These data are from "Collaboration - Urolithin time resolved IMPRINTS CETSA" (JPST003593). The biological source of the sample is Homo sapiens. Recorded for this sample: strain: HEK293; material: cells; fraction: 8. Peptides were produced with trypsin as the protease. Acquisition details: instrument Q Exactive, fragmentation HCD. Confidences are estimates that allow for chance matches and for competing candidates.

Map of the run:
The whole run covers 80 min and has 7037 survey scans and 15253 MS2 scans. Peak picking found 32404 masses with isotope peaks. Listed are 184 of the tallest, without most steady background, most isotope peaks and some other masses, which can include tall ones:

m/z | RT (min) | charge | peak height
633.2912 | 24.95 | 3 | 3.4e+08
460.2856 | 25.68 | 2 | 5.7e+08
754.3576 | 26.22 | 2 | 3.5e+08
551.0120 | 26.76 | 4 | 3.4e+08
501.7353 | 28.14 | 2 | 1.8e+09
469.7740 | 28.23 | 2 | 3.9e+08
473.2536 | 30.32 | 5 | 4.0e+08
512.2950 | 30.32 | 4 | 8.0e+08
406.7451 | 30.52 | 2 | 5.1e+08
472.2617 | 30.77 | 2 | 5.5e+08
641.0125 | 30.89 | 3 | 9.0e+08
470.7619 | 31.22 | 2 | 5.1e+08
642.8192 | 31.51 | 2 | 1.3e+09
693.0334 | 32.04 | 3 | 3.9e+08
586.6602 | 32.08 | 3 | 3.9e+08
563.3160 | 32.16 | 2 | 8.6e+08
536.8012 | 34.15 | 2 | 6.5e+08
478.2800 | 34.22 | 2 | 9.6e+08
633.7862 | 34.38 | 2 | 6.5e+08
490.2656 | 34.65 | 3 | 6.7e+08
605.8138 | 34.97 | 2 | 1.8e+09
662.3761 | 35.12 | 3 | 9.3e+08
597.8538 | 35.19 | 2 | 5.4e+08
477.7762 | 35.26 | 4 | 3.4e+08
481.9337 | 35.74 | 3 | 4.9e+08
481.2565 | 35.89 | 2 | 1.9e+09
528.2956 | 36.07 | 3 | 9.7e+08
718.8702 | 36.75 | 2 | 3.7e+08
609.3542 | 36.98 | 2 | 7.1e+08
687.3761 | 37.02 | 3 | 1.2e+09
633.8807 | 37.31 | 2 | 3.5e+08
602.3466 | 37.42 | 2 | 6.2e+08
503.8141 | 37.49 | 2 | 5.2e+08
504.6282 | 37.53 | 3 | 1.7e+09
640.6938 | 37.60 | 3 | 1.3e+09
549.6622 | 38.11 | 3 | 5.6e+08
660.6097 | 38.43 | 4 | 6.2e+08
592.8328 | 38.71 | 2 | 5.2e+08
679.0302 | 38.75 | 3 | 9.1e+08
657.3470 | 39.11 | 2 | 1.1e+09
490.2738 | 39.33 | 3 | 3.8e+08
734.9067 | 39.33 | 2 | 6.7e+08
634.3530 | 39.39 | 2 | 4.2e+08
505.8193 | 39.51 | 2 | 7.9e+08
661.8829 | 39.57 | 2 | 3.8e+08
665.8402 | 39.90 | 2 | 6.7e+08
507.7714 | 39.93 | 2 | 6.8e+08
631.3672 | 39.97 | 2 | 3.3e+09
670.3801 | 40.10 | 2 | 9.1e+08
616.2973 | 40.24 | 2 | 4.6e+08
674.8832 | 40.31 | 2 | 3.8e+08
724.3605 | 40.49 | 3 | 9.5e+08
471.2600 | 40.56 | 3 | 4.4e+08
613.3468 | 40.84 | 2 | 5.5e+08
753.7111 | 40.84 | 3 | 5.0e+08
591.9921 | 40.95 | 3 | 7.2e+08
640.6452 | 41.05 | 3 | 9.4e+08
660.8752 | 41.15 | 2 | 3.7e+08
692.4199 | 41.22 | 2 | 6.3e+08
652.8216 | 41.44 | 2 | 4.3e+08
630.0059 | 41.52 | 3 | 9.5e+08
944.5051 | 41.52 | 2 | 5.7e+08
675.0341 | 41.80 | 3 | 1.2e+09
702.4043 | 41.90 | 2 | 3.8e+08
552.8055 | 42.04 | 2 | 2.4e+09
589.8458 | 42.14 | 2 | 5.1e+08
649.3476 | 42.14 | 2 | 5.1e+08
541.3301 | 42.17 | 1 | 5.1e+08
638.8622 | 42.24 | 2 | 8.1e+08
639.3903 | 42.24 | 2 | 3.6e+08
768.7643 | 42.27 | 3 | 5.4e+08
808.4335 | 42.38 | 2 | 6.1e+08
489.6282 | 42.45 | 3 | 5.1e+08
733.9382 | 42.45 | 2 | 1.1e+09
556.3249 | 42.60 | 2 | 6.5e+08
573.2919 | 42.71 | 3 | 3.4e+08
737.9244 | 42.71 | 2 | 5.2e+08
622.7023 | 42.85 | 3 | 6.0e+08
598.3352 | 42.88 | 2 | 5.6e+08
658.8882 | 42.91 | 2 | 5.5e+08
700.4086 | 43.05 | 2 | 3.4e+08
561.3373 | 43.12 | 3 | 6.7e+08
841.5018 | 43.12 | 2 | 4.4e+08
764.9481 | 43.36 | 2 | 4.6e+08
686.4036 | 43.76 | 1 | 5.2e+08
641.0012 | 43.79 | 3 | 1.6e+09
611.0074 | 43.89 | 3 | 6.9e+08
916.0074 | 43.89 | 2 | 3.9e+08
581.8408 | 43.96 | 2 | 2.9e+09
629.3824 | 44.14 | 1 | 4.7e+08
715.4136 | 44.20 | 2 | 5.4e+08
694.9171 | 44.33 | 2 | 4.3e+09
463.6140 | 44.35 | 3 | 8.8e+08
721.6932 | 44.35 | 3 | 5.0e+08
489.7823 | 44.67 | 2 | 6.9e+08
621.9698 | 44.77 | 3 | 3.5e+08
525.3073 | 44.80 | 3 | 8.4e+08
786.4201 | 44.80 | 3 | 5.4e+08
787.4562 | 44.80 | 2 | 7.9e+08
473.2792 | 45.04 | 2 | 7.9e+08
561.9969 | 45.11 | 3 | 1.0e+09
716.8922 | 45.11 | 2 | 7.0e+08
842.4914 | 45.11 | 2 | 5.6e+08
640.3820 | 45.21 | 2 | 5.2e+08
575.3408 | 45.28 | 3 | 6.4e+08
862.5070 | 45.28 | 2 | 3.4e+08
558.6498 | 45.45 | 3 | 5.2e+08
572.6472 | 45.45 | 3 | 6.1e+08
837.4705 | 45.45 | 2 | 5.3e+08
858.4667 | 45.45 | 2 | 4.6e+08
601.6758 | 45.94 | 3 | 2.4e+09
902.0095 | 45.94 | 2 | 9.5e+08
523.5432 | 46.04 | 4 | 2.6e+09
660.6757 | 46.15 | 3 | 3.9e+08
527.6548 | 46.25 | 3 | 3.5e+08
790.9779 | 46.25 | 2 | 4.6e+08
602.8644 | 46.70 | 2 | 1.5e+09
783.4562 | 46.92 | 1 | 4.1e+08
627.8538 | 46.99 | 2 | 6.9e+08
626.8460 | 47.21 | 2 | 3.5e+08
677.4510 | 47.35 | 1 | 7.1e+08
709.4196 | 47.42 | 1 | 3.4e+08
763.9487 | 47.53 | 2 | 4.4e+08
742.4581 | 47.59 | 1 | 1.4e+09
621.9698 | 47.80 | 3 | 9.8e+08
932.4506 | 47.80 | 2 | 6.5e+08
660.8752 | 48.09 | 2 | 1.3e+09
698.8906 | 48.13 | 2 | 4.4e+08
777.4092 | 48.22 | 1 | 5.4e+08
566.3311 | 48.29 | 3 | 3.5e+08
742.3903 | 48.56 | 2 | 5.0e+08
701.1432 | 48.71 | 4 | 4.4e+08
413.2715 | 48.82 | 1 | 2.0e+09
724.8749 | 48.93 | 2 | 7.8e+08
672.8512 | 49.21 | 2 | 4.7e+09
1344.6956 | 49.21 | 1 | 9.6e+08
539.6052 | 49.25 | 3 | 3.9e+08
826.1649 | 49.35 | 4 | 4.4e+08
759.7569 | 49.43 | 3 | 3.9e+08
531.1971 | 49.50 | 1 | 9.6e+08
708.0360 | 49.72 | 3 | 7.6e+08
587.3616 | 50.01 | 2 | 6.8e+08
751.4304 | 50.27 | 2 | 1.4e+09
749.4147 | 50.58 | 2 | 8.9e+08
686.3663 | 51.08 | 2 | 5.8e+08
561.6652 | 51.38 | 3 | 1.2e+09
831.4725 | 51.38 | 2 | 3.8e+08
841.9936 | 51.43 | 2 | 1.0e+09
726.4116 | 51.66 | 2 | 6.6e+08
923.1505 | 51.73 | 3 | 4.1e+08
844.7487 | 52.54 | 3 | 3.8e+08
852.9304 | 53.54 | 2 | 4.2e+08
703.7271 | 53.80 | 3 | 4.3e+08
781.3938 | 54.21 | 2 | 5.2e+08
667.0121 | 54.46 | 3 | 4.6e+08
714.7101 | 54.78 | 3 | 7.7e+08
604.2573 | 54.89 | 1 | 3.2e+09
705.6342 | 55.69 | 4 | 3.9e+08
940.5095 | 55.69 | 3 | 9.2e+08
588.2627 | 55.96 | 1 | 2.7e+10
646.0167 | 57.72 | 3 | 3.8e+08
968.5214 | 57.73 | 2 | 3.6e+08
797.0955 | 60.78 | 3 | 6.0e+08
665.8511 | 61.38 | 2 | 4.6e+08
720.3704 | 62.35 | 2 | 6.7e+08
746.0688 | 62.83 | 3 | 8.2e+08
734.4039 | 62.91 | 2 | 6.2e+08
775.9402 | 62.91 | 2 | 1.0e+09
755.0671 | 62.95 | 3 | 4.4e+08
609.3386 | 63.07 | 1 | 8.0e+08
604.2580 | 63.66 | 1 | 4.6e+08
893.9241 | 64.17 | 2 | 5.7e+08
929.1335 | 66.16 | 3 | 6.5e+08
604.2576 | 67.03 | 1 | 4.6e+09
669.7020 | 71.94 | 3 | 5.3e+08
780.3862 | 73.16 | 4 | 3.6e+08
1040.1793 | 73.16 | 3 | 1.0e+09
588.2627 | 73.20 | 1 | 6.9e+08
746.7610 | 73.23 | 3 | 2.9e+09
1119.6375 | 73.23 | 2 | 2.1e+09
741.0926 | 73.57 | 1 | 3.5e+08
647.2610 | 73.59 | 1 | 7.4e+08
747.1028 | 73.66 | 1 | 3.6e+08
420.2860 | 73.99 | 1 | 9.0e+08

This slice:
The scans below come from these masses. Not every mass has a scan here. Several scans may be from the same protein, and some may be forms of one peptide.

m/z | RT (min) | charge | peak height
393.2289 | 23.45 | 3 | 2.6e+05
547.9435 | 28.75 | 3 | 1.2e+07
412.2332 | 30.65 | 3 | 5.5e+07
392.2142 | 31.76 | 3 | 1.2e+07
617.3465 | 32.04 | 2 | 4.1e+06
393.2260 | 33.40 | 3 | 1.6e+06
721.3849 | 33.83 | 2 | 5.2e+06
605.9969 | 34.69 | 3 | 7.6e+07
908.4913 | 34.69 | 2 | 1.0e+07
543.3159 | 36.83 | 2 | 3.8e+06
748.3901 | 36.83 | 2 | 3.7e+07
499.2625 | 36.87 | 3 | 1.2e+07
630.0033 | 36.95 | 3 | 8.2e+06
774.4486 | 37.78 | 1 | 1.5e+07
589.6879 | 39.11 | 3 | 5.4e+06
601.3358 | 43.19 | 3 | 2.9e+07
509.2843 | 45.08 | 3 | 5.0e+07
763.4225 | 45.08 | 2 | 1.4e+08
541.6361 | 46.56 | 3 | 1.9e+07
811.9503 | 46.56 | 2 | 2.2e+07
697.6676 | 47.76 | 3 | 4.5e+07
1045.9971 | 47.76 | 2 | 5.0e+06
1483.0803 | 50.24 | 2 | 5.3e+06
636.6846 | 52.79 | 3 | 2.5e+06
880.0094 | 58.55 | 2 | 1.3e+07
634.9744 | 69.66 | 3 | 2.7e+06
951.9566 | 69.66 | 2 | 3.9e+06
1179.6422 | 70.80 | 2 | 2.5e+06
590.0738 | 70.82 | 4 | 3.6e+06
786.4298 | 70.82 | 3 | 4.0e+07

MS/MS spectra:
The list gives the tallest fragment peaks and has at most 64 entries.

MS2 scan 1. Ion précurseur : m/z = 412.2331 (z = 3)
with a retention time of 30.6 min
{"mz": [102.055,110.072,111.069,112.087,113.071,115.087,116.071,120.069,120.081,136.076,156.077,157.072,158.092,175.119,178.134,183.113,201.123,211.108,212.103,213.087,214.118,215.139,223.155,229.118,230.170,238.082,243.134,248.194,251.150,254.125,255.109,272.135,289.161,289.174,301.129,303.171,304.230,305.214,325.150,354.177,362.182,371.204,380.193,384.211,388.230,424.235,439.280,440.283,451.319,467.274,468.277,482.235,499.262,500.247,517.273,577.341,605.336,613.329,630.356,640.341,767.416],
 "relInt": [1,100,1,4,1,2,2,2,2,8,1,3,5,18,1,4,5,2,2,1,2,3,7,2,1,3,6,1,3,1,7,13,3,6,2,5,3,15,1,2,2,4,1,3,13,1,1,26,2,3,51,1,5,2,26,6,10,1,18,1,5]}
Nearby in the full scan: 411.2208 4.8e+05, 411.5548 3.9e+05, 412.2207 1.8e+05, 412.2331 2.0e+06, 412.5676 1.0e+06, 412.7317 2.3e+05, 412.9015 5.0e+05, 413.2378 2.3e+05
Identified fragments: 175.12 -> y1; 289.16 -> y2; 388.23 -> y3; 517.27 -> y4; 630.36 -> y5; 767.42 -> y6; 384.21 -> y6^2+; 468.28 -> b1; 605.34 -> b2; 303.17 -> b2^2+; 424.24 -> b4^2+; 158.09 -> y1-NH3; 272.14 -> y2-NH3; 371.20 -> y3-NH3; 499.26 -> y4-H2O; 500.25 -> y4-NH3; 613.33 -> y5-NH3; 440.28 -> a1; 577.34 -> a2; 201.12 -> internal EV-CO; 211.11 -> internal EV-H2O; 214.12 -> internal VN; 215.14 -> internal IE-CO; 223.16 -> internal HI-CO; 229.12 -> internal EV; 243.13 -> internal IE; 251.15 -> internal HI; 362.18 -> internal HIE-H2O; 380.19 -> internal HIE; 102.06 -> imm(E); 110.07 -> imm(H); 112.09 -> imm(R-NH3); 136.08 -> imm(Y); 305.21 -> cleaved tag
Peptide: (+304.21)-YHIEVNR, 99%
Source protein: 116 kDa U5 small nuclear ribonucleoprotein component (EFTUD2, Q15029)

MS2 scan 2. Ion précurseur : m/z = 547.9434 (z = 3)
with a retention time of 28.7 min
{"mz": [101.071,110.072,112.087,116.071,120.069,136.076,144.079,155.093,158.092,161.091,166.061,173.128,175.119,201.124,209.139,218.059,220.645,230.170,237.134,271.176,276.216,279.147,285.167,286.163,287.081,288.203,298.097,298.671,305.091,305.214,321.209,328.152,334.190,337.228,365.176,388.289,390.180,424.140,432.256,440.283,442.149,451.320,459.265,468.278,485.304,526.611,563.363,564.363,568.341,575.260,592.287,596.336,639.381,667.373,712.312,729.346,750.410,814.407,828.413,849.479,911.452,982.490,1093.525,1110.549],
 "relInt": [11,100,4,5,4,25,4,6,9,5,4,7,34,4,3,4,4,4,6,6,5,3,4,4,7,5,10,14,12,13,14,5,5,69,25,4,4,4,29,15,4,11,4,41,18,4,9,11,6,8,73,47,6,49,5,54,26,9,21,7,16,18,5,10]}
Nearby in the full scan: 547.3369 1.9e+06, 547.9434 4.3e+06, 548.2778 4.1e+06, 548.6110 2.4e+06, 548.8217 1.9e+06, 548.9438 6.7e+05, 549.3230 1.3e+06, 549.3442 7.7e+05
Identified fragments: 175.12 -> y1; 288.20 -> y2; 432.26 -> y4; 592.29 -> y5; 729.35 -> y6; 365.18 -> y6^2+; 828.41 -> y7; 468.28 -> b1; 596.34 -> b2; 667.37 -> b3; 814.41 -> b4; 158.09 -> y1-NH3; 271.18 -> y2-NH3; 575.26 -> y5-NH3; 712.31 -> y6-NH3; 911.45 -> y8-CH4SO; 982.49 -> y9-CH4SO; 1110.55 -> y10-CH4SO; 750.41 -> b4-CH4SO; 849.48 -> b5-CH4SO; 440.28 -> a1; 568.34 -> a2; 639.38 -> a3; 526.61 -> precursor-CH4SO^3+; 173.13 -> internal SI-CO; 201.12 -> internal SI; 209.14 -> internal VH-CO; 218.06 -> internal C(+57.02)G; 237.13 -> internal VH; 287.08 -> internal C(+57.02)GS-H2O; 298.10 -> internal HC(+57.02); 305.09 -> internal C(+57.02)GS; 442.15 -> internal HC(+57.02)GS; 101.07 -> imm(Q); 110.07 -> imm(H); 112.09 -> imm(R-NH3); 136.08 -> imm(Y); 305.21 -> cleaved tag
Peptide: (+304.21)-YQAM(+15.99)VHC(+57.02)GSIR, 99%
Source protein: GTP-binding protein 1 (GTPBP1, O00178)

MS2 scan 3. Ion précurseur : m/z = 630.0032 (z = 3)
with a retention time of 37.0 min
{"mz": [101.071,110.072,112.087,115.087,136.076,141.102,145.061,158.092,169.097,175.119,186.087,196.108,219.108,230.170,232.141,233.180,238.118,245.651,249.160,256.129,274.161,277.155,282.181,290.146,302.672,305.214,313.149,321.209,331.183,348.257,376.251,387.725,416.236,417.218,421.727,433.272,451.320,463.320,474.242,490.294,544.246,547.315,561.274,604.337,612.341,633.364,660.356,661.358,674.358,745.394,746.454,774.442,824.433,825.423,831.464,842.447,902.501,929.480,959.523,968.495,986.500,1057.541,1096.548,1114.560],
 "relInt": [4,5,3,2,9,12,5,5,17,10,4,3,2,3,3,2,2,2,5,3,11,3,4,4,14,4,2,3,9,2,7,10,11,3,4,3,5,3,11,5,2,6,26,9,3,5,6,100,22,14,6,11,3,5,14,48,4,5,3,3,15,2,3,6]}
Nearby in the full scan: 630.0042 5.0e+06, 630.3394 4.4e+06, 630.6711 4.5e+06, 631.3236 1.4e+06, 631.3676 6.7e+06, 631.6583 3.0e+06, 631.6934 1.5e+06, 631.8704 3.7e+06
Identified fragments: 175.12 -> y1; 232.14 -> y2; 417.22 -> y4; 474.24 -> y5; 561.27 -> y6; 674.36 -> y7; 745.39 -> y8; 842.45 -> y9; 421.73 -> y9^2+; 929.48 -> y10; 986.50 -> y11; 1057.54 -> y12; 1114.56 -> y13; 376.25 -> b1; 433.27 -> b2; 490.29 -> b3; 547.32 -> b4; 604.34 -> b5; 661.36 -> b6; 774.44 -> b7; 831.46 -> b8; 902.50 -> b9; 959.52 -> b10; 158.09 -> y1-NH3; 544.25 -> y6-NH3; 824.43 -> y9-H2O; 825.42 -> y9-NH3; 968.50 -> y11-H2O; 1096.55 -> y13-H2O; 348.26 -> a1; 633.36 -> a6; 141.10 -> internal PA-CO; 145.06 -> internal GS; 169.10 -> internal PA; 186.09 -> internal GQ; 238.12 -> internal SPA-H2O; 256.13 -> internal SPA; 282.18 -> internal PAL; 313.15 -> internal AGSP; 101.07 -> imm(Q); 112.09 -> imm(R-NH3); 305.21 -> cleaved tag
Peptide: (+304.21)-AGGGGGLGAGSPALSGGQGR, 99%
Source protein: Ras-related protein Rab-12 (RAB12, Q6IQ22)

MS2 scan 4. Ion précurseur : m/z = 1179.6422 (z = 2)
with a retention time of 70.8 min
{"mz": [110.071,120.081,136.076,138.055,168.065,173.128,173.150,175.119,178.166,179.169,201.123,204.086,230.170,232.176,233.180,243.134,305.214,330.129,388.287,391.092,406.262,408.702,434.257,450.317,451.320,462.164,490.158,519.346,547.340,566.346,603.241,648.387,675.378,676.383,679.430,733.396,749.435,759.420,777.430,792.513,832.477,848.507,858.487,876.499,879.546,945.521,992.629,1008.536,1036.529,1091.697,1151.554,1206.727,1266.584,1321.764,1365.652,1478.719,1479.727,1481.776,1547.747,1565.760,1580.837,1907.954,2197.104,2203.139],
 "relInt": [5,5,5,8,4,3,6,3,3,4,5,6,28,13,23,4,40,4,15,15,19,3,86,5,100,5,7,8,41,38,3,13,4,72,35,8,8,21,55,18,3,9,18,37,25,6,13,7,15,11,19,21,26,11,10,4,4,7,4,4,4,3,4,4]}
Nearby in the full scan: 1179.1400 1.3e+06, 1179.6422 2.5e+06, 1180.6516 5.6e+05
Identified fragments: 451.32 -> y1; 566.35 -> y2; 679.43 -> y3; 792.51 -> y4; 879.55 -> y5; 992.63 -> y6; 1091.70 -> y7; 1206.73 -> y8; 1481.78 -> y10; 1580.84 -> y11; 434.26 -> b1; 547.34 -> b2; 676.38 -> b3; 777.43 -> b4; 876.50 -> b5; 1036.53 -> b6; 1151.55 -> b7; 1266.58 -> b8; 1365.65 -> b9; 1565.76 -> b11; 759.42 -> b4-H2O; 858.49 -> b5-H2O; 1547.75 -> b11-H2O; 406.26 -> a1; 519.35 -> a2; 648.39 -> a3; 749.44 -> a4; 848.51 -> a5; 1008.54 -> a6; 173.13 -> internal TV-CO; 201.12 -> internal TV; 243.13 -> internal LE; 330.13 -> internal N(+0.98)DV; 391.09 -> internal C(+57.02)N(+0.98)D; 490.16 -> internal VC(+57.02)N(+0.98)D; 305.21 -> cleaved tag
Peptide: (+304.21)-ELETVC(+57.02)N(+0.98)DVLSLLDK(+304.21) with an M+1 precursor, 90%
Source protein: 14-3-3 protein eta (YWHAH, Q04917)

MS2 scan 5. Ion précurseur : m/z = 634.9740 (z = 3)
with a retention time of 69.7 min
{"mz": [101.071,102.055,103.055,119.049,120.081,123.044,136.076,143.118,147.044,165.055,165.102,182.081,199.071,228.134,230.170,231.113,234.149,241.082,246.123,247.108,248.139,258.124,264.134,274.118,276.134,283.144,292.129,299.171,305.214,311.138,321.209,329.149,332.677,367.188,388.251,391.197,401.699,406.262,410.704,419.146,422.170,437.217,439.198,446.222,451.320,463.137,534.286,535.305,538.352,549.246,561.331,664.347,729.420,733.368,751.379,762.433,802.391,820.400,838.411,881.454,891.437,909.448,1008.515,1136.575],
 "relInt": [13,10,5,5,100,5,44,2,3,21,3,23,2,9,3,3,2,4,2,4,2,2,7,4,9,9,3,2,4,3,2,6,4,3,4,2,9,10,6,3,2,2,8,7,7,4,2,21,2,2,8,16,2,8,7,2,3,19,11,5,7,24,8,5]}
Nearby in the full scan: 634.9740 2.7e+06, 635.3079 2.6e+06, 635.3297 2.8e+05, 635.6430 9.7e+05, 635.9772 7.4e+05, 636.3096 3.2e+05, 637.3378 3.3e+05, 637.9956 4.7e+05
Identified fragments: 182.08 -> y1; 329.15 -> y2; 406.26 -> b1; 535.31 -> b2; 664.35 -> b3; 751.38 -> b4; 838.41 -> b5; 909.45 -> b6; 1008.52 -> b7; 1136.58 -> b8; 311.14 -> y2-H2O; 439.20 -> y3-H2O; 733.37 -> b4-H2O; 820.40 -> b5-H2O; 891.44 -> b6-H2O; 881.45 -> a6; 228.13 -> internal VQ; 248.14 -> internal FQ-CO; 264.13 -> internal QY-CO; 276.13 -> internal FQ; 292.13 -> internal QY; 299.17 -> internal AVQ; 391.20 -> internal VQY; 101.07 -> imm(Q); 102.06 -> imm(E); 120.08 -> imm(F); 136.08 -> imm(Y); 305.21 -> cleaved tag
Peptide: (+304.21)-TEESSAVQYFQFY, 99%
Source protein: Histone-arginine methyltransferase CARM1 (CARM1, Q86X55)

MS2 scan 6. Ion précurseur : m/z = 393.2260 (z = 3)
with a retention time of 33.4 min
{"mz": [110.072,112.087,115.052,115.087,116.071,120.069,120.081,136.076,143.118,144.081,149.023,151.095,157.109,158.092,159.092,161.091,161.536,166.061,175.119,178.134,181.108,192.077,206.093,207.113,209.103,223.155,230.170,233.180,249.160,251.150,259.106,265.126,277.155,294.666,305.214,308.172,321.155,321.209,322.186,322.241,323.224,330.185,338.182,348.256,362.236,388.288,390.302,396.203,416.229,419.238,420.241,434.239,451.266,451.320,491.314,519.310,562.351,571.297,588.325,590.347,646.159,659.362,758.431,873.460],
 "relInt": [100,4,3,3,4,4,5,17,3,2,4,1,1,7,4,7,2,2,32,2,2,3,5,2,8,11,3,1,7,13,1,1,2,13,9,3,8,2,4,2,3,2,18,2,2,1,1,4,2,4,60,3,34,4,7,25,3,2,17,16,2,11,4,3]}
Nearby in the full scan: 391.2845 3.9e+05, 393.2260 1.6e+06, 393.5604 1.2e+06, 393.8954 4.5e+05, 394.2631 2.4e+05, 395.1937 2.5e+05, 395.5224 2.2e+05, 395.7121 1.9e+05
Identified fragments: 175.12 -> y1; 338.18 -> y2; 451.27 -> y3; 588.33 -> y4; 294.67 -> y4^2+; 659.36 -> y5; 330.19 -> y5^2+; 758.43 -> y6; 420.24 -> b1; 519.31 -> b2; 590.35 -> b3; 157.11 -> y1-H2O; 158.09 -> y1-NH3; 321.16 -> y2-NH3; 434.24 -> y3-NH3; 571.30 -> y4-NH3; 491.31 -> a2; 562.35 -> a3; 181.11 -> internal AH-CO; 209.10 -> internal AH; 223.16 -> internal HL-CO; 249.16 -> internal LY-CO; 251.15 -> internal HL; 277.16 -> internal LY; 308.17 -> internal VAH; 322.19 -> internal AHL; 110.07 -> imm(H); 112.09 -> imm(R-NH3); 136.08 -> imm(Y); 305.21 -> cleaved tag
Peptide: (+304.21)-DVAHLYR, 99%
Source protein: Putative GTP-binding protein 6 (GTPBP6, O43824)

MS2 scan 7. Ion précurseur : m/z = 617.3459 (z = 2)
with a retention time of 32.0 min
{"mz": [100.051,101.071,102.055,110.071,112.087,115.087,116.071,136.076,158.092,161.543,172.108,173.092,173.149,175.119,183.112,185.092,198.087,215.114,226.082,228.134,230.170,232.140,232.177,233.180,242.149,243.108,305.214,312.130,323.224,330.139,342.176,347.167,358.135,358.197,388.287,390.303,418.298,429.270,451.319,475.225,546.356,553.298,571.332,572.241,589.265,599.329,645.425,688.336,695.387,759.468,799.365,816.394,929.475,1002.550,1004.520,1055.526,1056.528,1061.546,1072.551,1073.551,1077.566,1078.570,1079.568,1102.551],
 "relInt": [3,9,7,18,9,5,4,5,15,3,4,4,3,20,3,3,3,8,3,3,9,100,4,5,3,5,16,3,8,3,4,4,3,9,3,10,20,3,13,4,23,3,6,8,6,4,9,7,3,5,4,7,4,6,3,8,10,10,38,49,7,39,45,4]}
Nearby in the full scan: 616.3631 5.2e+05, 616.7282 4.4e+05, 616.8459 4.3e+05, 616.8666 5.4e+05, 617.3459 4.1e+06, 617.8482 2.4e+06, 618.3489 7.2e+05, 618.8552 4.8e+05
Identified fragments: 175.12 -> y1; 232.14 -> y2; 347.17 -> y3; 475.23 -> y4; 589.27 -> y5; 688.34 -> y6; 816.39 -> y7; 418.30 -> b1; 546.36 -> b2; 645.43 -> b3; 759.47 -> b4; 1002.55 -> b6; 158.09 -> y1-NH3; 215.11 -> y2-NH3; 330.14 -> y3-NH3; 572.24 -> y5-NH3; 799.37 -> y7-NH3; 390.30 -> a1; 342.18 -> internal QVN; 358.14 -> internal NQD; 101.07 -> imm(Q); 112.09 -> imm(R-NH3); 305.21 -> cleaved tag
Peptide: (+304.21)-LQVNQDGR, 99%
Source protein: 1-phosphatidylinositol 4,5-bisphosphate phosphodiesterase beta-3 (PLCB3, Q01970)

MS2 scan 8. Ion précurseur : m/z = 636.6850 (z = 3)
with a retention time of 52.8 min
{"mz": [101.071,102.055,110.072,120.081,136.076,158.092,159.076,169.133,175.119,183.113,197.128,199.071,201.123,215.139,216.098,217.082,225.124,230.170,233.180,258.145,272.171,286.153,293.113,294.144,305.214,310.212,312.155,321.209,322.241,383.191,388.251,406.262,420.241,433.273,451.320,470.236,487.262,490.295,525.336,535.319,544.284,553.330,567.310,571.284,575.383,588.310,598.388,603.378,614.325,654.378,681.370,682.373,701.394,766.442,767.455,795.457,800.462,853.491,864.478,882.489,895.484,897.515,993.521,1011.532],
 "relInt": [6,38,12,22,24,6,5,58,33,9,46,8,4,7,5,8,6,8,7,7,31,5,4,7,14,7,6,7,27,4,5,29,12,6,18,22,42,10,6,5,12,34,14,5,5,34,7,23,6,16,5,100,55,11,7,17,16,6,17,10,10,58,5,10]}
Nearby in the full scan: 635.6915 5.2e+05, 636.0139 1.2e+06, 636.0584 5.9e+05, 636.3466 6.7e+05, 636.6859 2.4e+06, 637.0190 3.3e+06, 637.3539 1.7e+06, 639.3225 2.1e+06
Identified fragments: 175.12 -> y1; 487.26 -> y4; 588.31 -> y5; 701.39 -> y6; 800.46 -> y7; 897.52 -> y8; 406.26 -> b1; 553.33 -> b2; 682.37 -> b3; 795.46 -> b4; 882.49 -> b5; 1011.53 -> b6; 158.09 -> y1-NH3; 286.15 -> y2-NH3; 470.24 -> y4-NH3; 571.28 -> y5-NH3; 535.32 -> b2-H2O; 864.48 -> b5-H2O; 993.52 -> b6-H2O; 525.34 -> a2; 654.38 -> a3; 169.13 -> internal PV-CO; 183.11 -> internal IS-H2O; 197.13 -> internal PV; 199.07 -> internal SE-H2O; 201.12 -> internal IS; 215.14 -> internal IT; 216.10 -> internal SQ; 217.08 -> internal SE; 310.21 -> internal PVI; 101.07 -> imm(Q); 102.06 -> imm(E); 120.08 -> imm(F); 305.21 -> cleaved tag
Peptide: (+304.21)-TFEISEPVITPSQR, 99%
Source protein: Non-structural maintenance of chromosomes element 4 homolog A (NSMCE4A, Q9NXX6)

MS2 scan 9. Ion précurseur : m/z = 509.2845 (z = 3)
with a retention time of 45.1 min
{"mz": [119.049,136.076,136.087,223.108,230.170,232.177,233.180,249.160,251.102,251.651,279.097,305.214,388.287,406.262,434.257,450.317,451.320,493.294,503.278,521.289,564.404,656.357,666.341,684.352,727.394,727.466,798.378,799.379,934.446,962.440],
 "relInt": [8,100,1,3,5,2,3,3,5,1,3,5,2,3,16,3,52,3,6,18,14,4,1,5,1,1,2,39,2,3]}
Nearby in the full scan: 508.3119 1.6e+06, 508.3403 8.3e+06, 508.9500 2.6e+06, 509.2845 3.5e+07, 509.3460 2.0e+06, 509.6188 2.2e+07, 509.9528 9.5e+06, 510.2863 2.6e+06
Identified fragments: 451.32 -> y1; 564.40 -> y2; 727.47 -> y3; 503.28 -> y5^2+; 434.26 -> b1; 521.29 -> b2; 684.35 -> b3; 799.38 -> b4; 962.44 -> b5; 666.34 -> b3-H2O; 406.26 -> a1; 493.29 -> a2; 656.36 -> a3; 934.45 -> a5; 223.11 -> internal SY-CO; 251.10 -> internal SY; 279.10 -> internal YD; 136.08 -> imm(Y); 305.21 -> cleaved tag
Peptide: (+304.21)-ESYDYLK(+304.21), 99%
Source protein: Vacuolar protein sorting-associated protein 29 (VPS29, Q9UBQ0)

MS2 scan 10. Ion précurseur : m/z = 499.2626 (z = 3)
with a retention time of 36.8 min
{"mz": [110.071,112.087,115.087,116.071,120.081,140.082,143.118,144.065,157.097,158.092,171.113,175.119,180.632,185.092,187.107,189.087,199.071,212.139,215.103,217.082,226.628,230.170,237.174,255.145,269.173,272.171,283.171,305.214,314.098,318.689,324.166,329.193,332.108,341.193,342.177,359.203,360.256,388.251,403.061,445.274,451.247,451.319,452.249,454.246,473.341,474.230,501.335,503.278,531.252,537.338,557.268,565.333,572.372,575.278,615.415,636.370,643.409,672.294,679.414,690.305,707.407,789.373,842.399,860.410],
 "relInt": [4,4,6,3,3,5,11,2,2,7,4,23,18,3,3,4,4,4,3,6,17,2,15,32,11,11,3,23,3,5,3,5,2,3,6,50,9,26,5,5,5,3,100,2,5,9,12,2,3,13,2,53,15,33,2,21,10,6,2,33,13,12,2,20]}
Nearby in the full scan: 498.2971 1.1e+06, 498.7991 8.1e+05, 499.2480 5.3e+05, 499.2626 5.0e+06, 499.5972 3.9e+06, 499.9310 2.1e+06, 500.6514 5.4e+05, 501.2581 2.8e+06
Identified fragments: 175.12 -> y1; 272.17 -> y2; 359.20 -> y3; 474.23 -> y4; 575.28 -> y5; 690.31 -> y6; 789.37 -> y7; 860.41 -> y8; 452.25 -> b1; 565.33 -> b2; 636.37 -> b3; 707.41 -> b4; 158.09 -> y1-NH3; 255.15 -> y2-NH3; 341.19 -> y3-H2O; 342.18 -> y3-NH3; 557.27 -> y5-H2O; 672.29 -> y6-H2O; 842.40 -> y8-H2O; 501.34 -> b2-CH4SO; 572.37 -> b3-CH4SO; 643.41 -> b4-CH4SO; 537.34 -> a2; 679.41 -> a4; 143.12 -> internal AV-CO; 157.10 -> internal SP-CO; 171.11 -> internal AV; 185.09 -> internal SP; 187.11 -> internal VD-CO; 189.09 -> internal DT-CO; 199.07 -> internal DT-H2O; 215.10 -> internal VD; 217.08 -> internal DT; 314.10 -> internal DTD-H2O; 332.11 -> internal DTD; 112.09 -> imm(R-NH3); 305.21 -> cleaved tag
Peptide: (+304.21)-M(+15.99)IAAVDTDSPR, 99%
Source protein: Apoptosis regulator BAX (BAX, Q07812)

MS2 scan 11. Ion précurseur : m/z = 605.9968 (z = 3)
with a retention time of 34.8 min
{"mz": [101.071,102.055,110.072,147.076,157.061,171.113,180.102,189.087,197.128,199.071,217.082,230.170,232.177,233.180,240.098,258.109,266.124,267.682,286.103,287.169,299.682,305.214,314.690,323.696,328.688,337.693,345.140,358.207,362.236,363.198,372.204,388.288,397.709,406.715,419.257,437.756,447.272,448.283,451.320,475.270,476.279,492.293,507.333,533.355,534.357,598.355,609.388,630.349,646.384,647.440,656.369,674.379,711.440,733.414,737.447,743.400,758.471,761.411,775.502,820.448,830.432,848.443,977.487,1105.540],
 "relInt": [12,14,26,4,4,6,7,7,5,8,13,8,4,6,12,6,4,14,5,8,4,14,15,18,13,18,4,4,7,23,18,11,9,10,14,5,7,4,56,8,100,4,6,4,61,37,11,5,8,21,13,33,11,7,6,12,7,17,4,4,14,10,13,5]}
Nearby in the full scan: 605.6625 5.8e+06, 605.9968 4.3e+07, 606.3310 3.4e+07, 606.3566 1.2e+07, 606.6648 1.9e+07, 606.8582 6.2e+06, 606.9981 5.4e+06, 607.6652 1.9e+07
Identified fragments: 451.32 -> y1; 598.36 -> y2; 299.68 -> y2^2+; 711.44 -> y3; 362.24 -> b1; 419.26 -> b2; 476.28 -> b3; 674.38 -> b5; 761.41 -> b6; 848.44 -> b7; 977.49 -> b8; 1105.54 -> b9; 534.36 -> y2-CH4SO; 267.68 -> y2-CH4SO^2+; 647.44 -> y3-CH4SO; 775.50 -> y4-CH4SO; 656.37 -> b5-H2O; 743.40 -> b6-H2O; 830.43 -> b7-H2O; 448.28 -> a3; 646.38 -> a5; 733.41 -> a6; 820.45 -> a7; 189.09 -> internal TS; 199.07 -> internal SE-H2O; 217.08 -> internal SE; 240.10 -> internal EQ-H2O; 258.11 -> internal EQ; 345.14 -> internal SEQ; 101.07 -> imm(Q); 102.06 -> imm(E); 305.21 -> cleaved tag
Peptide: (+304.21)-GGGPTSSEQIM(+15.99)K(+304.21), 99%
Source protein: Apoptosis regulator BAX (BAX, Q07812)

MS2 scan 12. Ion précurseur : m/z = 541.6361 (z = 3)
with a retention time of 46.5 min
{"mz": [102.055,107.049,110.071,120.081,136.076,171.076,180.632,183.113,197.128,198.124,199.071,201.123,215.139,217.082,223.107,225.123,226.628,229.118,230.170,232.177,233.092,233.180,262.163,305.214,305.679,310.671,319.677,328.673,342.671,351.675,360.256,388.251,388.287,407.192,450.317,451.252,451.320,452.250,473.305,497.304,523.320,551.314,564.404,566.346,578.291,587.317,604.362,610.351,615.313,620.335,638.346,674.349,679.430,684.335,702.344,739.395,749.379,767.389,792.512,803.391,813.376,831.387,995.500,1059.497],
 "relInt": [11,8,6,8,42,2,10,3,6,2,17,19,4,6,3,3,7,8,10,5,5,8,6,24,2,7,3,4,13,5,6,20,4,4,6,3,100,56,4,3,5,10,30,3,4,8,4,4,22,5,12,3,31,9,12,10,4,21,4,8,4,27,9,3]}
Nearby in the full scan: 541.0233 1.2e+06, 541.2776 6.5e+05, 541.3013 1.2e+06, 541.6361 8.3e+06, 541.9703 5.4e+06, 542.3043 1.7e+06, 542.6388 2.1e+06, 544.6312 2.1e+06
Identified fragments: 451.32 -> y1; 564.40 -> y2; 679.43 -> y3; 792.51 -> y4; 452.25 -> b1; 615.31 -> b2; 702.34 -> b3; 831.39 -> b4; 1059.50 -> b6; 388.25 -> y4-NH3^2+; 551.31 -> b2-CH4SO; 638.35 -> b3-CH4SO; 684.34 -> b3-H2O; 767.39 -> b4-CH4SO; 813.38 -> b4-H2O; 995.50 -> b6-CH4SO; 587.32 -> a2; 674.35 -> a3; 803.39 -> a4; 199.07 -> internal SE-H2O; 201.12 -> internal ID-CO; 217.08 -> internal SE; 229.12 -> internal ID; 102.06 -> imm(E); 136.08 -> imm(Y); 305.21 -> cleaved tag
Peptide: (+304.21)-M(+15.99)YSEIDIK(+304.21), 99%
Source protein: 116 kDa U5 small nuclear ribonucleoprotein component (EFTUD2, Q15029)

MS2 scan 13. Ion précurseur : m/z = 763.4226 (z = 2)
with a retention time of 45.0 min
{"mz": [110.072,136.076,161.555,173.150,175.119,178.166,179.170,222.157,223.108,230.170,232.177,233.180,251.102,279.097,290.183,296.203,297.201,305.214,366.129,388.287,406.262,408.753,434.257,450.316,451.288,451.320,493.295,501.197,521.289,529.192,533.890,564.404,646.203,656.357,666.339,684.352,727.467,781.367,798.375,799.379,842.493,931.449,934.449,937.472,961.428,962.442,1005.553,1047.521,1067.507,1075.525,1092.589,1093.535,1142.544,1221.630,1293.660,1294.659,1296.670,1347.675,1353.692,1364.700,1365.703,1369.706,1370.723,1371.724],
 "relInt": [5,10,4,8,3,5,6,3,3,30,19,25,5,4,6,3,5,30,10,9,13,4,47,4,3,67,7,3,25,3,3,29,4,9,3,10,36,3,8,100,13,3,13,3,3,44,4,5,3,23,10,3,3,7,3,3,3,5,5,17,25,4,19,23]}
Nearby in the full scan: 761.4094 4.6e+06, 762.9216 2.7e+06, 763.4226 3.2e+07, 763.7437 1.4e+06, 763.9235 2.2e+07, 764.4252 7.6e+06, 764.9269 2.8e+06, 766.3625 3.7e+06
Same neutral mass as scan 9, at another charge and at about the same time. Shared peaks include scan 9's b1, b2, b3, b4, b5, y1, y2 and y3.
Identified fragments: 451.32 -> y1; 564.40 -> y2; 727.47 -> y3; 842.49 -> y4; 1005.55 -> y5; 1092.59 -> y6; 434.26 -> b1; 521.29 -> b2; 684.35 -> b3; 799.38 -> b4; 962.44 -> b5; 1075.53 -> b6; 666.34 -> b3-H2O; 781.37 -> b4-H2O; 406.26 -> a1; 493.30 -> a2; 656.36 -> a3; 934.45 -> a5; 223.11 -> internal SY-CO; 251.10 -> internal SY; 279.10 -> internal YD; 366.13 -> internal SYD; 529.19 -> internal SYDY; 136.08 -> imm(Y); 305.21 -> cleaved tag
Peptide: (+304.21)-ESYDYLK(+304.21), 99%
Source protein: Vacuolar protein sorting-associated protein 29 (VPS29, Q9UBQ0)

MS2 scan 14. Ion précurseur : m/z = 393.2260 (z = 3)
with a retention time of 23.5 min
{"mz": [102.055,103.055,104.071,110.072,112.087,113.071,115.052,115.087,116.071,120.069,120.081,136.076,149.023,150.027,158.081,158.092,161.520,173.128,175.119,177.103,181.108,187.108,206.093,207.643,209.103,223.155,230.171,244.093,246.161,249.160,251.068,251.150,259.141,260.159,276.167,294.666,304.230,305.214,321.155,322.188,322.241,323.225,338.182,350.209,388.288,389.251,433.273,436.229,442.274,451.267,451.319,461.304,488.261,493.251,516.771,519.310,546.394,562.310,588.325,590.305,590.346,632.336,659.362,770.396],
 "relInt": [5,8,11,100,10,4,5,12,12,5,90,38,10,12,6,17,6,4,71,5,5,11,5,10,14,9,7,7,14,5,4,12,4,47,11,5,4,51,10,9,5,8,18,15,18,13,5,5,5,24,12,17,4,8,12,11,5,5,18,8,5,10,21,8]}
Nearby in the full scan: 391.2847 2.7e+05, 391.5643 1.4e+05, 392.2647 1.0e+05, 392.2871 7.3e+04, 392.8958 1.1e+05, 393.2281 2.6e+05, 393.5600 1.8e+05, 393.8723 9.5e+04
Same precursor as scan 6, but 10 min earlier. Recurring here: scan 6's b2, b3, y1, y2, y3, y4, y4^2+ and y5.
Identified fragments: 175.12 -> y1; 338.18 -> y2; 451.27 -> y3; 588.33 -> y4; 294.67 -> y4^2+; 659.36 -> y5; 519.31 -> b2; 590.35 -> b3; 158.09 -> y1-NH3; 321.16 -> y2-NH3; 322.19 -> internal AHL; 110.07 -> imm(H); 112.09 -> imm(R-NH3); 136.08 -> imm(Y); 305.21 -> cleaved tag
Peptide: (+304.21)-DVAHLYR, 98%
Source protein: Putative GTP-binding protein 6 (GTPBP6, O43824)

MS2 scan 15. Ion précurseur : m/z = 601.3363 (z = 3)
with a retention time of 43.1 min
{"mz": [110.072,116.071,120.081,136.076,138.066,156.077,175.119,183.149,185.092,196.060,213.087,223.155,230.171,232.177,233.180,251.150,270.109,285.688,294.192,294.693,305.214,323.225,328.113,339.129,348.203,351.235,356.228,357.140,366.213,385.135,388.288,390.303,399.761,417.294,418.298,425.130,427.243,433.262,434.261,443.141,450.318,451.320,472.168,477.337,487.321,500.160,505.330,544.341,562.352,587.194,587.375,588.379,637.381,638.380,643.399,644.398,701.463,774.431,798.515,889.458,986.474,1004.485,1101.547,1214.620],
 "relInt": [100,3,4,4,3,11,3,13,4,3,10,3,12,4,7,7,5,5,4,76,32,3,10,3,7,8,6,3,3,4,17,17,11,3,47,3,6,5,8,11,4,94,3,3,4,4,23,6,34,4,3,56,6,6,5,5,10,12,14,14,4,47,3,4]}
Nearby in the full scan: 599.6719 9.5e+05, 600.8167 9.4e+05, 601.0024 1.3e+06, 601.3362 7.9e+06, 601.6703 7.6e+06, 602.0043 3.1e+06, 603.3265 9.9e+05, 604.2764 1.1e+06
Identified fragments: 451.32 -> y1; 588.38 -> y2; 294.69 -> y2^2+; 701.46 -> y3; 351.24 -> y3^2+; 798.52 -> y4; 399.76 -> y4^2+; 418.30 -> b1; 505.33 -> b2; 562.35 -> b3; 774.43 -> b5; 889.46 -> b6; 1004.49 -> b7; 1101.55 -> b8; 1214.62 -> b9; 487.32 -> b2-H2O; 544.34 -> b3-H2O; 986.47 -> b7-H2O; 390.30 -> a1; 477.34 -> a2; 185.09 -> internal PD-CO; 213.09 -> internal PD; 223.16 -> internal LH-CO; 251.15 -> internal LH; 270.11 -> internal GPD; 328.11 -> internal PDD; 348.20 -> internal PLH; 357.14 -> internal SGPD; 385.14 -> internal GPDD; 443.14 -> internal PDDD; 110.07 -> imm(H); 305.21 -> cleaved tag
Peptide: (+304.21)-LSGPDDDPLHK(+304.21), 99%
Source protein: Dipeptidyl peptidase 9 (DPP9, Q86TI2)

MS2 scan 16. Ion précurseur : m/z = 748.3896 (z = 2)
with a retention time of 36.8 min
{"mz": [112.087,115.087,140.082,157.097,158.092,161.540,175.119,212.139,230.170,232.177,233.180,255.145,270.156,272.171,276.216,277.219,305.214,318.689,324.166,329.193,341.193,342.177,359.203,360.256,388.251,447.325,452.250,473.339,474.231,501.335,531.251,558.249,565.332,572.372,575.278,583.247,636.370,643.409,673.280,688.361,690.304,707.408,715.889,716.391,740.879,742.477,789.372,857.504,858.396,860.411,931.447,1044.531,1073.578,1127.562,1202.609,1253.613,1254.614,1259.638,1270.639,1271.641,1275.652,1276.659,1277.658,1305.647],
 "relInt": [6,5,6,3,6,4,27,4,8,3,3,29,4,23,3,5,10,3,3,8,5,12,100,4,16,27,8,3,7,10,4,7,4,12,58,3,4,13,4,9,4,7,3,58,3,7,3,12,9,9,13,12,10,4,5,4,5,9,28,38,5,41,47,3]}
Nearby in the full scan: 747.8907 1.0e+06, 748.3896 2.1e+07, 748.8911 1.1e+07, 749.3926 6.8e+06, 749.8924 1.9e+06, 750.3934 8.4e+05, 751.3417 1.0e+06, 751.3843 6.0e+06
The same neutral mass as scan 10, in a different charge state and at about the same time. Recurring here: scan 10's y1, y2, y3, y4, y5, y6, y7 and y8.
Identified fragments: 175.12 -> y1; 272.17 -> y2; 359.20 -> y3; 474.23 -> y4; 575.28 -> y5; 690.30 -> y6; 789.37 -> y7; 860.41 -> y8; 931.45 -> y9; 1044.53 -> y10; 452.25 -> b1; 565.33 -> b2; 636.37 -> b3; 707.41 -> b4; 158.09 -> y1-NH3; 255.15 -> y2-NH3; 341.19 -> y3-H2O; 342.18 -> y3-NH3; 558.25 -> y5-NH3; 673.28 -> y6-NH3; 501.34 -> b2-CH4SO; 572.37 -> b3-CH4SO; 643.41 -> b4-CH4SO; 742.48 -> b5-CH4SO; 857.50 -> b6-CH4SO; 1073.58 -> b8-CH4SO; 716.39 -> precursor-CH4SO^2+; 112.09 -> imm(R-NH3); 305.21 -> cleaved tag
Peptide: (+304.21)-M(+15.99)IAAVDTDSPR, 99%
Source protein: Apoptosis regulator BAX (BAX, Q07812)

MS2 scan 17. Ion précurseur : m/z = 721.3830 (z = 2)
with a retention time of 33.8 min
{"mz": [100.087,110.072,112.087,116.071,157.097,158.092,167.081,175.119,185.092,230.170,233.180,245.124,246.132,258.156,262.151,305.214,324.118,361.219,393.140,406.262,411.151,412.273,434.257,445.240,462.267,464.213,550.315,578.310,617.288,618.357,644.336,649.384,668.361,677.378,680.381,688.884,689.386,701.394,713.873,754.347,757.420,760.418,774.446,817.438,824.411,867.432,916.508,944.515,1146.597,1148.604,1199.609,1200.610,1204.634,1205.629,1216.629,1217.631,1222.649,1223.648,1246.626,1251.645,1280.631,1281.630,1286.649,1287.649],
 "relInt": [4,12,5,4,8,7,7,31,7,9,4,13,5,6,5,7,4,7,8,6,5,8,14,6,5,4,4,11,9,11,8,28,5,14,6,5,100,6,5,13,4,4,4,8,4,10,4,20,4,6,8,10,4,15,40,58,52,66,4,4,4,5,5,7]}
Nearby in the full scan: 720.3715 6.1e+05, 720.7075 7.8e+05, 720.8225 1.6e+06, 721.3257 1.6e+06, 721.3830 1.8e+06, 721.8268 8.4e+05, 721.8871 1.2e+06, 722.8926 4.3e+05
Identified fragments: 175.12 -> y1; 262.15 -> y2; 361.22 -> y3; 462.27 -> y4; 618.36 -> y6; 434.26 -> b1; 578.31 -> b3; 677.38 -> b4; 824.41 -> b5; 158.09 -> y1-NH3; 245.12 -> y2-NH3; 445.24 -> y4-NH3; 701.39 -> y7-CH4SO; 944.52 -> y10-CH4SO; 760.42 -> b5-CH4SO; 817.44 -> b6-CH4SO; 916.51 -> b7-CH4SO; 406.26 -> a1; 550.32 -> a3; 649.38 -> a4; 689.39 -> precursor-CH4SO^2+; 112.09 -> imm(R-NH3); 305.21 -> cleaved tag
Peptide: (+304.21)-EGSVM(+15.99)GVTVSR, 99%
Source protein: Disco-interacting protein 2 homolog B (DIP2B, Q9P265)

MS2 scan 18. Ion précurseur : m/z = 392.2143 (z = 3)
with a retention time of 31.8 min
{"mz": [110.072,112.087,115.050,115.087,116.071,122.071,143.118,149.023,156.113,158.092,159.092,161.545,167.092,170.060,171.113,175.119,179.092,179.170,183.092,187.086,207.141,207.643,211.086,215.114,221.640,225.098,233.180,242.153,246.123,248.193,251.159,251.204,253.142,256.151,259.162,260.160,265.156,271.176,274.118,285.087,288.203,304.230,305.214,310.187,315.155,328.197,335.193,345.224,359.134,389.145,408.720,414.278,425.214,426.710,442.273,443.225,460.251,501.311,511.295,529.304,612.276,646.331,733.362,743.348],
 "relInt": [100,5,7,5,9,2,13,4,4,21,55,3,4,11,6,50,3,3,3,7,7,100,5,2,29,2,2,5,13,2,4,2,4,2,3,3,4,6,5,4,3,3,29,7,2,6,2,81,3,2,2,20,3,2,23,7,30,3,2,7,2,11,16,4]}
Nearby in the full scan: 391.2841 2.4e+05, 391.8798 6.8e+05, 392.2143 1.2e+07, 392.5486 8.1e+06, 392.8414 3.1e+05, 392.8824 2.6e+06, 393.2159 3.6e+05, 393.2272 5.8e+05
Identified fragments: 175.12 -> y1; 288.20 -> y2; 345.22 -> y3; 460.25 -> y4; 646.33 -> y5; 733.36 -> y6; 442.27 -> b1; 221.64 -> b1^2+; 529.30 -> b2; 265.16 -> b2^2+; 158.09 -> y1-NH3; 271.18 -> y2-NH3; 328.20 -> y3-NH3; 443.23 -> y4-NH3; 315.16 -> y5-NH3^2+; 511.30 -> b2-H2O; 256.15 -> b2-H2O^2+; 414.28 -> a1; 501.31 -> a2; 143.12 -> internal GL-CO; 171.11 -> internal GL; 246.12 -> internal SW-CO; 274.12 -> internal SW; 359.13 -> internal WDG; 389.15 -> internal SWD; 110.07 -> imm(H); 112.09 -> imm(R-NH3); 159.09 -> imm(W); 305.21 -> cleaved tag
Peptide: (+304.21)-HSWDGLR, 99%
Source protein: Dipeptidyl peptidase 9 (DPP9, Q86TI2)

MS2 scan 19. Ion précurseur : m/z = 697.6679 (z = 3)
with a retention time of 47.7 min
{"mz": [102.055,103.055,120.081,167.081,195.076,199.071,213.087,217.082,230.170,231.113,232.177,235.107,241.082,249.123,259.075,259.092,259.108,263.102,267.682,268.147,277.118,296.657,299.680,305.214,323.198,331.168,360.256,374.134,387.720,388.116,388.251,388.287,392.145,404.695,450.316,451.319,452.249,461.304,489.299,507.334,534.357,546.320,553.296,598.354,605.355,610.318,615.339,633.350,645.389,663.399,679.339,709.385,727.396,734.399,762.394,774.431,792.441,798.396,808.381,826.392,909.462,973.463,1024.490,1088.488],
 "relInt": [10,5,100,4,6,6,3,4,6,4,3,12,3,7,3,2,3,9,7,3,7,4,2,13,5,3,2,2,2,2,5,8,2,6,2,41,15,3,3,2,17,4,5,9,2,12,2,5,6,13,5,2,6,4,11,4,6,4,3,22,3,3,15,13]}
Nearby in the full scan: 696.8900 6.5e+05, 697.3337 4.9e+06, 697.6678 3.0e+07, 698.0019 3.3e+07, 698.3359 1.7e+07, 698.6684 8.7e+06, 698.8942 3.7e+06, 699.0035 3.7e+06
Identified fragments: 451.32 -> y1; 598.35 -> y2; 299.68 -> y2^2+; 727.40 -> y3; 452.25 -> b1; 553.30 -> b2; 610.32 -> b3; 826.39 -> b5; 973.46 -> b6; 1088.49 -> b7; 534.36 -> y2-CH4SO; 267.68 -> y2-CH4SO^2+; 663.40 -> y3-CH4SO; 709.39 -> y3-H2O; 792.44 -> y4-CH4SO; 489.30 -> b2-CH4SO; 546.32 -> b3-CH4SO; 633.35 -> b4-CH4SO; 679.34 -> b4-H2O; 762.39 -> b5-CH4SO; 808.38 -> b5-H2O; 909.46 -> b6-CH4SO; 1024.49 -> b7-CH4SO; 798.40 -> a5; 199.07 -> internal SE-H2O; 217.08 -> internal SE; 235.11 -> internal FD-CO; 241.08 -> internal EE-H2O; 249.12 -> internal EF-CO; 259.09 -> internal EE; 259.11 -> internal EF-H2O; 263.10 -> internal FD; 277.12 -> internal EF; 374.13 -> internal EFD-H2O; 392.15 -> internal EFD; 102.06 -> imm(E); 120.08 -> imm(F); 305.21 -> cleaved tag
Peptide: (+304.21)-M(+15.99)TGSEFDFEEM(+15.99)K(+304.21), 99%
Source protein: Rab GDP dissociation inhibitor beta (GDI2, P50395)

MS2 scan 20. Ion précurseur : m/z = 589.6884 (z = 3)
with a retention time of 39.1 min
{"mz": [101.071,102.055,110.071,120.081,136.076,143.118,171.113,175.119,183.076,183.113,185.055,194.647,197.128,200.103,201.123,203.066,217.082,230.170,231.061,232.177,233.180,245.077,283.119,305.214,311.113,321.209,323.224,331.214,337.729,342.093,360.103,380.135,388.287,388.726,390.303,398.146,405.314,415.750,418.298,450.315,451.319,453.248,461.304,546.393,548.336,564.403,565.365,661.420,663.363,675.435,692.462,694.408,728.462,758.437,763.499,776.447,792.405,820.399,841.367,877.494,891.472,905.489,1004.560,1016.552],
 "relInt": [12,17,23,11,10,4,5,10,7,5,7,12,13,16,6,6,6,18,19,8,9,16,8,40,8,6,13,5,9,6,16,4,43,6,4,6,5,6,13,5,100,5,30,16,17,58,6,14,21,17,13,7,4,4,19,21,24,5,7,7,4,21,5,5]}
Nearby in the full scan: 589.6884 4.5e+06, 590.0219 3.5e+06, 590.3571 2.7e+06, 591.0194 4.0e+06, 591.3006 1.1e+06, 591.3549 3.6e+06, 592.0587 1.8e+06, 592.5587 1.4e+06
Identified fragments: 451.32 -> y1; 564.40 -> y2; 692.46 -> y3; 763.50 -> y4; 546.39 -> b2; 661.42 -> b3; 331.21 -> b3^2+; 776.45 -> b4; 388.73 -> b4^2+; 905.49 -> b5; 453.25 -> b5^2+; 1004.56 -> b6; 675.44 -> y3-NH3; 758.44 -> b4-H2O; 877.49 -> a5; 342.09 -> internal DDE-H2O; 360.10 -> internal DDE; 663.36 -> internal K(+304.21)DD; 792.41 -> internal K(+304.21)DDE; 101.07 -> imm(Q); 102.06 -> imm(E); 305.21 -> cleaved tag
Peptide: LK(+304.21)DDEVAQLK(+304.21), 99%
Source protein: L-lactate dehydrogenase B chain (LDHB, P07195)

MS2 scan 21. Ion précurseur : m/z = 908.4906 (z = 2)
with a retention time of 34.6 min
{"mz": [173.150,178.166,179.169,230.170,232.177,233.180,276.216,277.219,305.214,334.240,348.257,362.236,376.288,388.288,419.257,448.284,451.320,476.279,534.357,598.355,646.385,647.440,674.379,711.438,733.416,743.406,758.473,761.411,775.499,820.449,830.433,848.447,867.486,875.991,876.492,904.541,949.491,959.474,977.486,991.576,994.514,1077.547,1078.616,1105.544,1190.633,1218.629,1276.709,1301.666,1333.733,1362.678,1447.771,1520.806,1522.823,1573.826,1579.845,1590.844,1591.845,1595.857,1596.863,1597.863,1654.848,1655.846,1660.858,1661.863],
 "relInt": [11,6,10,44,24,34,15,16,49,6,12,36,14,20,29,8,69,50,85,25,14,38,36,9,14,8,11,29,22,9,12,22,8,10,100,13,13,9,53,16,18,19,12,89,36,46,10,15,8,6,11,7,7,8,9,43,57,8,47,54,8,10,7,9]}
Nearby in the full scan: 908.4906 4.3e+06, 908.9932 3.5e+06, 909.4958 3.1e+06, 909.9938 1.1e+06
The same neutral mass as scan 11, in a different charge state and at about the same time. Recurring here: that scan's b5, b6, b7, b8, b9, y1, y2 and y3.
Identified fragments: 451.32 -> y1; 598.36 -> y2; 711.44 -> y3; 362.24 -> b1; 419.26 -> b2; 476.28 -> b3; 674.38 -> b5; 761.41 -> b6; 848.45 -> b7; 977.49 -> b8; 1105.54 -> b9; 1218.63 -> b10; 534.36 -> y2-CH4SO; 647.44 -> y3-CH4SO; 775.50 -> y4-CH4SO; 904.54 -> y5-CH4SO; 991.58 -> y6-CH4SO; 1276.71 -> y9-CH4SO; 1333.73 -> y10-CH4SO; 743.41 -> b6-H2O; 830.43 -> b7-H2O; 959.47 -> b8-H2O; 1301.67 -> b11-CH4SO; 334.24 -> a1; 448.28 -> a3; 646.39 -> a5; 733.42 -> a6; 820.45 -> a7; 949.49 -> a8; 1077.55 -> a9; 1190.63 -> a10; 876.49 -> precursor-CH4SO^2+; 305.21 -> cleaved tag
Peptide: (+304.21)-GGGPTSSEQIM(+15.99)K(+304.21), 99%
Source protein: Apoptosis regulator BAX (BAX, Q07812)

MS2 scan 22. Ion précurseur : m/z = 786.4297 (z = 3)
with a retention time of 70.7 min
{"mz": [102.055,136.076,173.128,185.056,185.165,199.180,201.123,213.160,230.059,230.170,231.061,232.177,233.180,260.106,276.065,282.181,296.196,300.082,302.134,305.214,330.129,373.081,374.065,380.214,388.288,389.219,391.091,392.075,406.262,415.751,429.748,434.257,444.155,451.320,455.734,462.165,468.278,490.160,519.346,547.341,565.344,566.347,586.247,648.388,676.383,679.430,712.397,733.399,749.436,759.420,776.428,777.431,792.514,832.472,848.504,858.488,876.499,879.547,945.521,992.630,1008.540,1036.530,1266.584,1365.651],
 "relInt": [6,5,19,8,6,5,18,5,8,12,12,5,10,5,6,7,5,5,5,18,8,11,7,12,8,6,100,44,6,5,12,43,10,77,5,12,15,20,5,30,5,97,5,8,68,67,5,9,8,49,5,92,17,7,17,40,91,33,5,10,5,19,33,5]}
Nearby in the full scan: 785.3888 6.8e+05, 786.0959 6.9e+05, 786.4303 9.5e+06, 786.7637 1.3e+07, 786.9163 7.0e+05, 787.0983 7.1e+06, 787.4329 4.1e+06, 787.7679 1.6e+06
Identified fragments: 451.32 -> y1; 566.35 -> y2; 679.43 -> y3; 792.51 -> y4; 879.55 -> y5; 992.63 -> y6; 434.26 -> b1; 547.34 -> b2; 676.38 -> b3; 777.43 -> b4; 876.50 -> b5; 1036.53 -> b6; 1266.58 -> b8; 1365.65 -> b9; 759.42 -> b4-H2O; 858.49 -> b5-H2O; 406.26 -> a1; 519.35 -> a2; 648.39 -> a3; 749.44 -> a4; 848.50 -> a5; 1008.54 -> a6; 173.13 -> internal TV-CO; 185.17 -> internal VL-CO; 201.12 -> internal TV; 213.16 -> internal VL; 231.06 -> internal N(+0.98)D; 260.11 -> internal VC(+57.02); 276.07 -> internal C(+57.02)N(+0.98); 330.13 -> internal N(+0.98)DV; 391.09 -> internal C(+57.02)N(+0.98)D; 490.16 -> internal VC(+57.02)N(+0.98)D; 102.06 -> imm(E); 305.21 -> cleaved tag
Peptide: (+304.21)-ELETVC(+57.02)N(+0.98)DVLSLLDK(+304.21), 95%
Source protein: 14-3-3 protein eta (YWHAH, Q04917)

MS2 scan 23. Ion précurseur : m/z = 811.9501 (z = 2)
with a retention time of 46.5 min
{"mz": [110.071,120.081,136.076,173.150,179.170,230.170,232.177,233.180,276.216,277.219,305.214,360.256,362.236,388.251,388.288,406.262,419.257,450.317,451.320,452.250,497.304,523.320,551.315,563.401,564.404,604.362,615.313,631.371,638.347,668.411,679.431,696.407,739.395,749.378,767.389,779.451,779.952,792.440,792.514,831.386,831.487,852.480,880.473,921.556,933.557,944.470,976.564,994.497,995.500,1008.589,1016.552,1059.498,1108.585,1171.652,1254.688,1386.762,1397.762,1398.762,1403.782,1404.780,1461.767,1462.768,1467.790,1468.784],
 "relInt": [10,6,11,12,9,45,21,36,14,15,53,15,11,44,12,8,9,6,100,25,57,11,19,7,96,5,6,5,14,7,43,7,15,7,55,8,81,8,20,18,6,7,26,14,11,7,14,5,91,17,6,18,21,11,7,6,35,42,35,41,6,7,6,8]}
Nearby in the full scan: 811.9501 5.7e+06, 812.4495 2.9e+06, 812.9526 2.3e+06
The same neutral mass as scan 12, in a different charge state and at about the same time. The peaks in common include scan 12's b1, b2, b4, b6, y1, y2, y3 and y4.
Identified fragments: 451.32 -> y1; 564.40 -> y2; 679.43 -> y3; 792.51 -> y4; 921.56 -> y5; 1008.59 -> y6; 1171.65 -> y7; 452.25 -> b1; 615.31 -> b2; 831.39 -> b4; 944.47 -> b5; 1059.50 -> b6; 388.25 -> y4-NH3^2+; 551.32 -> b2-CH4SO; 638.35 -> b3-CH4SO; 767.39 -> b4-CH4SO; 880.47 -> b5-CH4SO; 995.50 -> b6-CH4SO; 1108.59 -> b7-CH4SO; 779.95 -> precursor-CH4SO^2+; 136.08 -> imm(Y); 305.21 -> cleaved tag
Peptide: (+304.21)-M(+15.99)YSEIDIK(+304.21), 99%
Source protein: 116 kDa U5 small nuclear ribonucleoprotein component (EFTUD2, Q15029)

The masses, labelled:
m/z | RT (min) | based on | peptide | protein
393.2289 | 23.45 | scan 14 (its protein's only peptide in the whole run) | (+304.21)-DVAHLYR | GTPBP6 (rests on one peptide)
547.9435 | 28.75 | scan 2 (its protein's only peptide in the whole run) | (+304.21)-YQAM(+15.99)VHC(+57.02)GSIR | GTPBP1 (rests on one peptide)
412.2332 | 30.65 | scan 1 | (+304.21)-YHIEVNR | EFTUD2
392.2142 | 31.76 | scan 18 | (+304.21)-HSWDGLR | DPP9
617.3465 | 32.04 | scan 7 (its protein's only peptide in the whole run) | (+304.21)-LQVNQDGR | PLCB3 (rests on one peptide)
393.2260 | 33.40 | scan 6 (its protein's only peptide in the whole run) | (+304.21)-DVAHLYR | GTPBP6 (rests on one peptide)
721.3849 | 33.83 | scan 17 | (+304.21)-EGSVM(+15.99)GVTVSR | DIP2B
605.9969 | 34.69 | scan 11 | (+304.21)-GGGPTSSEQIM(+15.99)K(+304.21) | BAX
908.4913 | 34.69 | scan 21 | (+304.21)-GGGPTSSEQIM(+15.99)K(+304.21) | BAX
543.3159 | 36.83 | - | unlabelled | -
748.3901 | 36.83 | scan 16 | (+304.21)-M(+15.99)IAAVDTDSPR | BAX
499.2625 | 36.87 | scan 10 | (+304.21)-M(+15.99)IAAVDTDSPR | BAX
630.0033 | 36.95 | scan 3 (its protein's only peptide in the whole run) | (+304.21)-AGGGGGLGAGSPALSGGQGR | RAB12 (rests on one peptide)
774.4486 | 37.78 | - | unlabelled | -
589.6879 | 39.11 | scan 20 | LK(+304.21)DDEVAQLK(+304.21) | LDHB
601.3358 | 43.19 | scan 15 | (+304.21)-LSGPDDDPLHK(+304.21) | DPP9
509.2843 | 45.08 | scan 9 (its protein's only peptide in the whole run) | (+304.21)-ESYDYLK(+304.21) | VPS29 (rests on one peptide)
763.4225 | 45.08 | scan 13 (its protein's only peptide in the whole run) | (+304.21)-ESYDYLK(+304.21) | VPS29 (rests on one peptide)
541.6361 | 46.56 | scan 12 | (+304.21)-M(+15.99)YSEIDIK(+304.21) | EFTUD2
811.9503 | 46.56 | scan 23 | (+304.21)-M(+15.99)YSEIDIK(+304.21) | EFTUD2
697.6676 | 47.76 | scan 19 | (+304.21)-M(+15.99)TGSEFDFEEM(+15.99)K(+304.21) | GDI2
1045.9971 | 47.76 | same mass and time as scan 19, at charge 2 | (+304.21)-M(+15.99)TGSEFDFEEM(+15.99)K(+304.21) | GDI2
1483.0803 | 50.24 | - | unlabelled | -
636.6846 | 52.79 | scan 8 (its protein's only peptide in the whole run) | (+304.21)-TFEISEPVITPSQR | NSMCE4A (rests on one peptide)
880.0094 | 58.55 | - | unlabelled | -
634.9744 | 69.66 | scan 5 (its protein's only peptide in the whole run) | (+304.21)-TEESSAVQYFQFY | CARM1 (rests on one peptide)
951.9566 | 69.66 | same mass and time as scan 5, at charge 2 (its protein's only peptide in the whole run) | (+304.21)-TEESSAVQYFQFY | CARM1 (rests on one peptide)
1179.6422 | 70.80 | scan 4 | (+304.21)-ELETVC(+57.02)N(+0.98)DVLSLLDK(+304.21) with an M+1 precursor | YWHAH
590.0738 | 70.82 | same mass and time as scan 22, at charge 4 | (+304.21)-ELETVC(+57.02)N(+0.98)DVLSLLDK(+304.21) | YWHAH
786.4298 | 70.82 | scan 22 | (+304.21)-ELETVC(+57.02)N(+0.98)DVLSLLDK(+304.21) | YWHAH

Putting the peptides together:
- Scans 1, 12 and 23: 2 peptides of 116 kDa U5 small nuclear ribonucleoprotein component (EFTUD2, Q15029). These scans cover residues 537-543 and 647-654 of its 972 residues.
- Scans 10, 11, 16 and 21: 2 peptides of Apoptosis regulator BAX (BAX, Q07812). These scans cover residues 10-21 and 79-89 of its 192 residues.
- Scans 15 and 18: 2 peptides of Dipeptidyl peptidase 9 (DPP9, Q86TI2). These scans cover residues 29-35 and 577-587 of its 863 residues.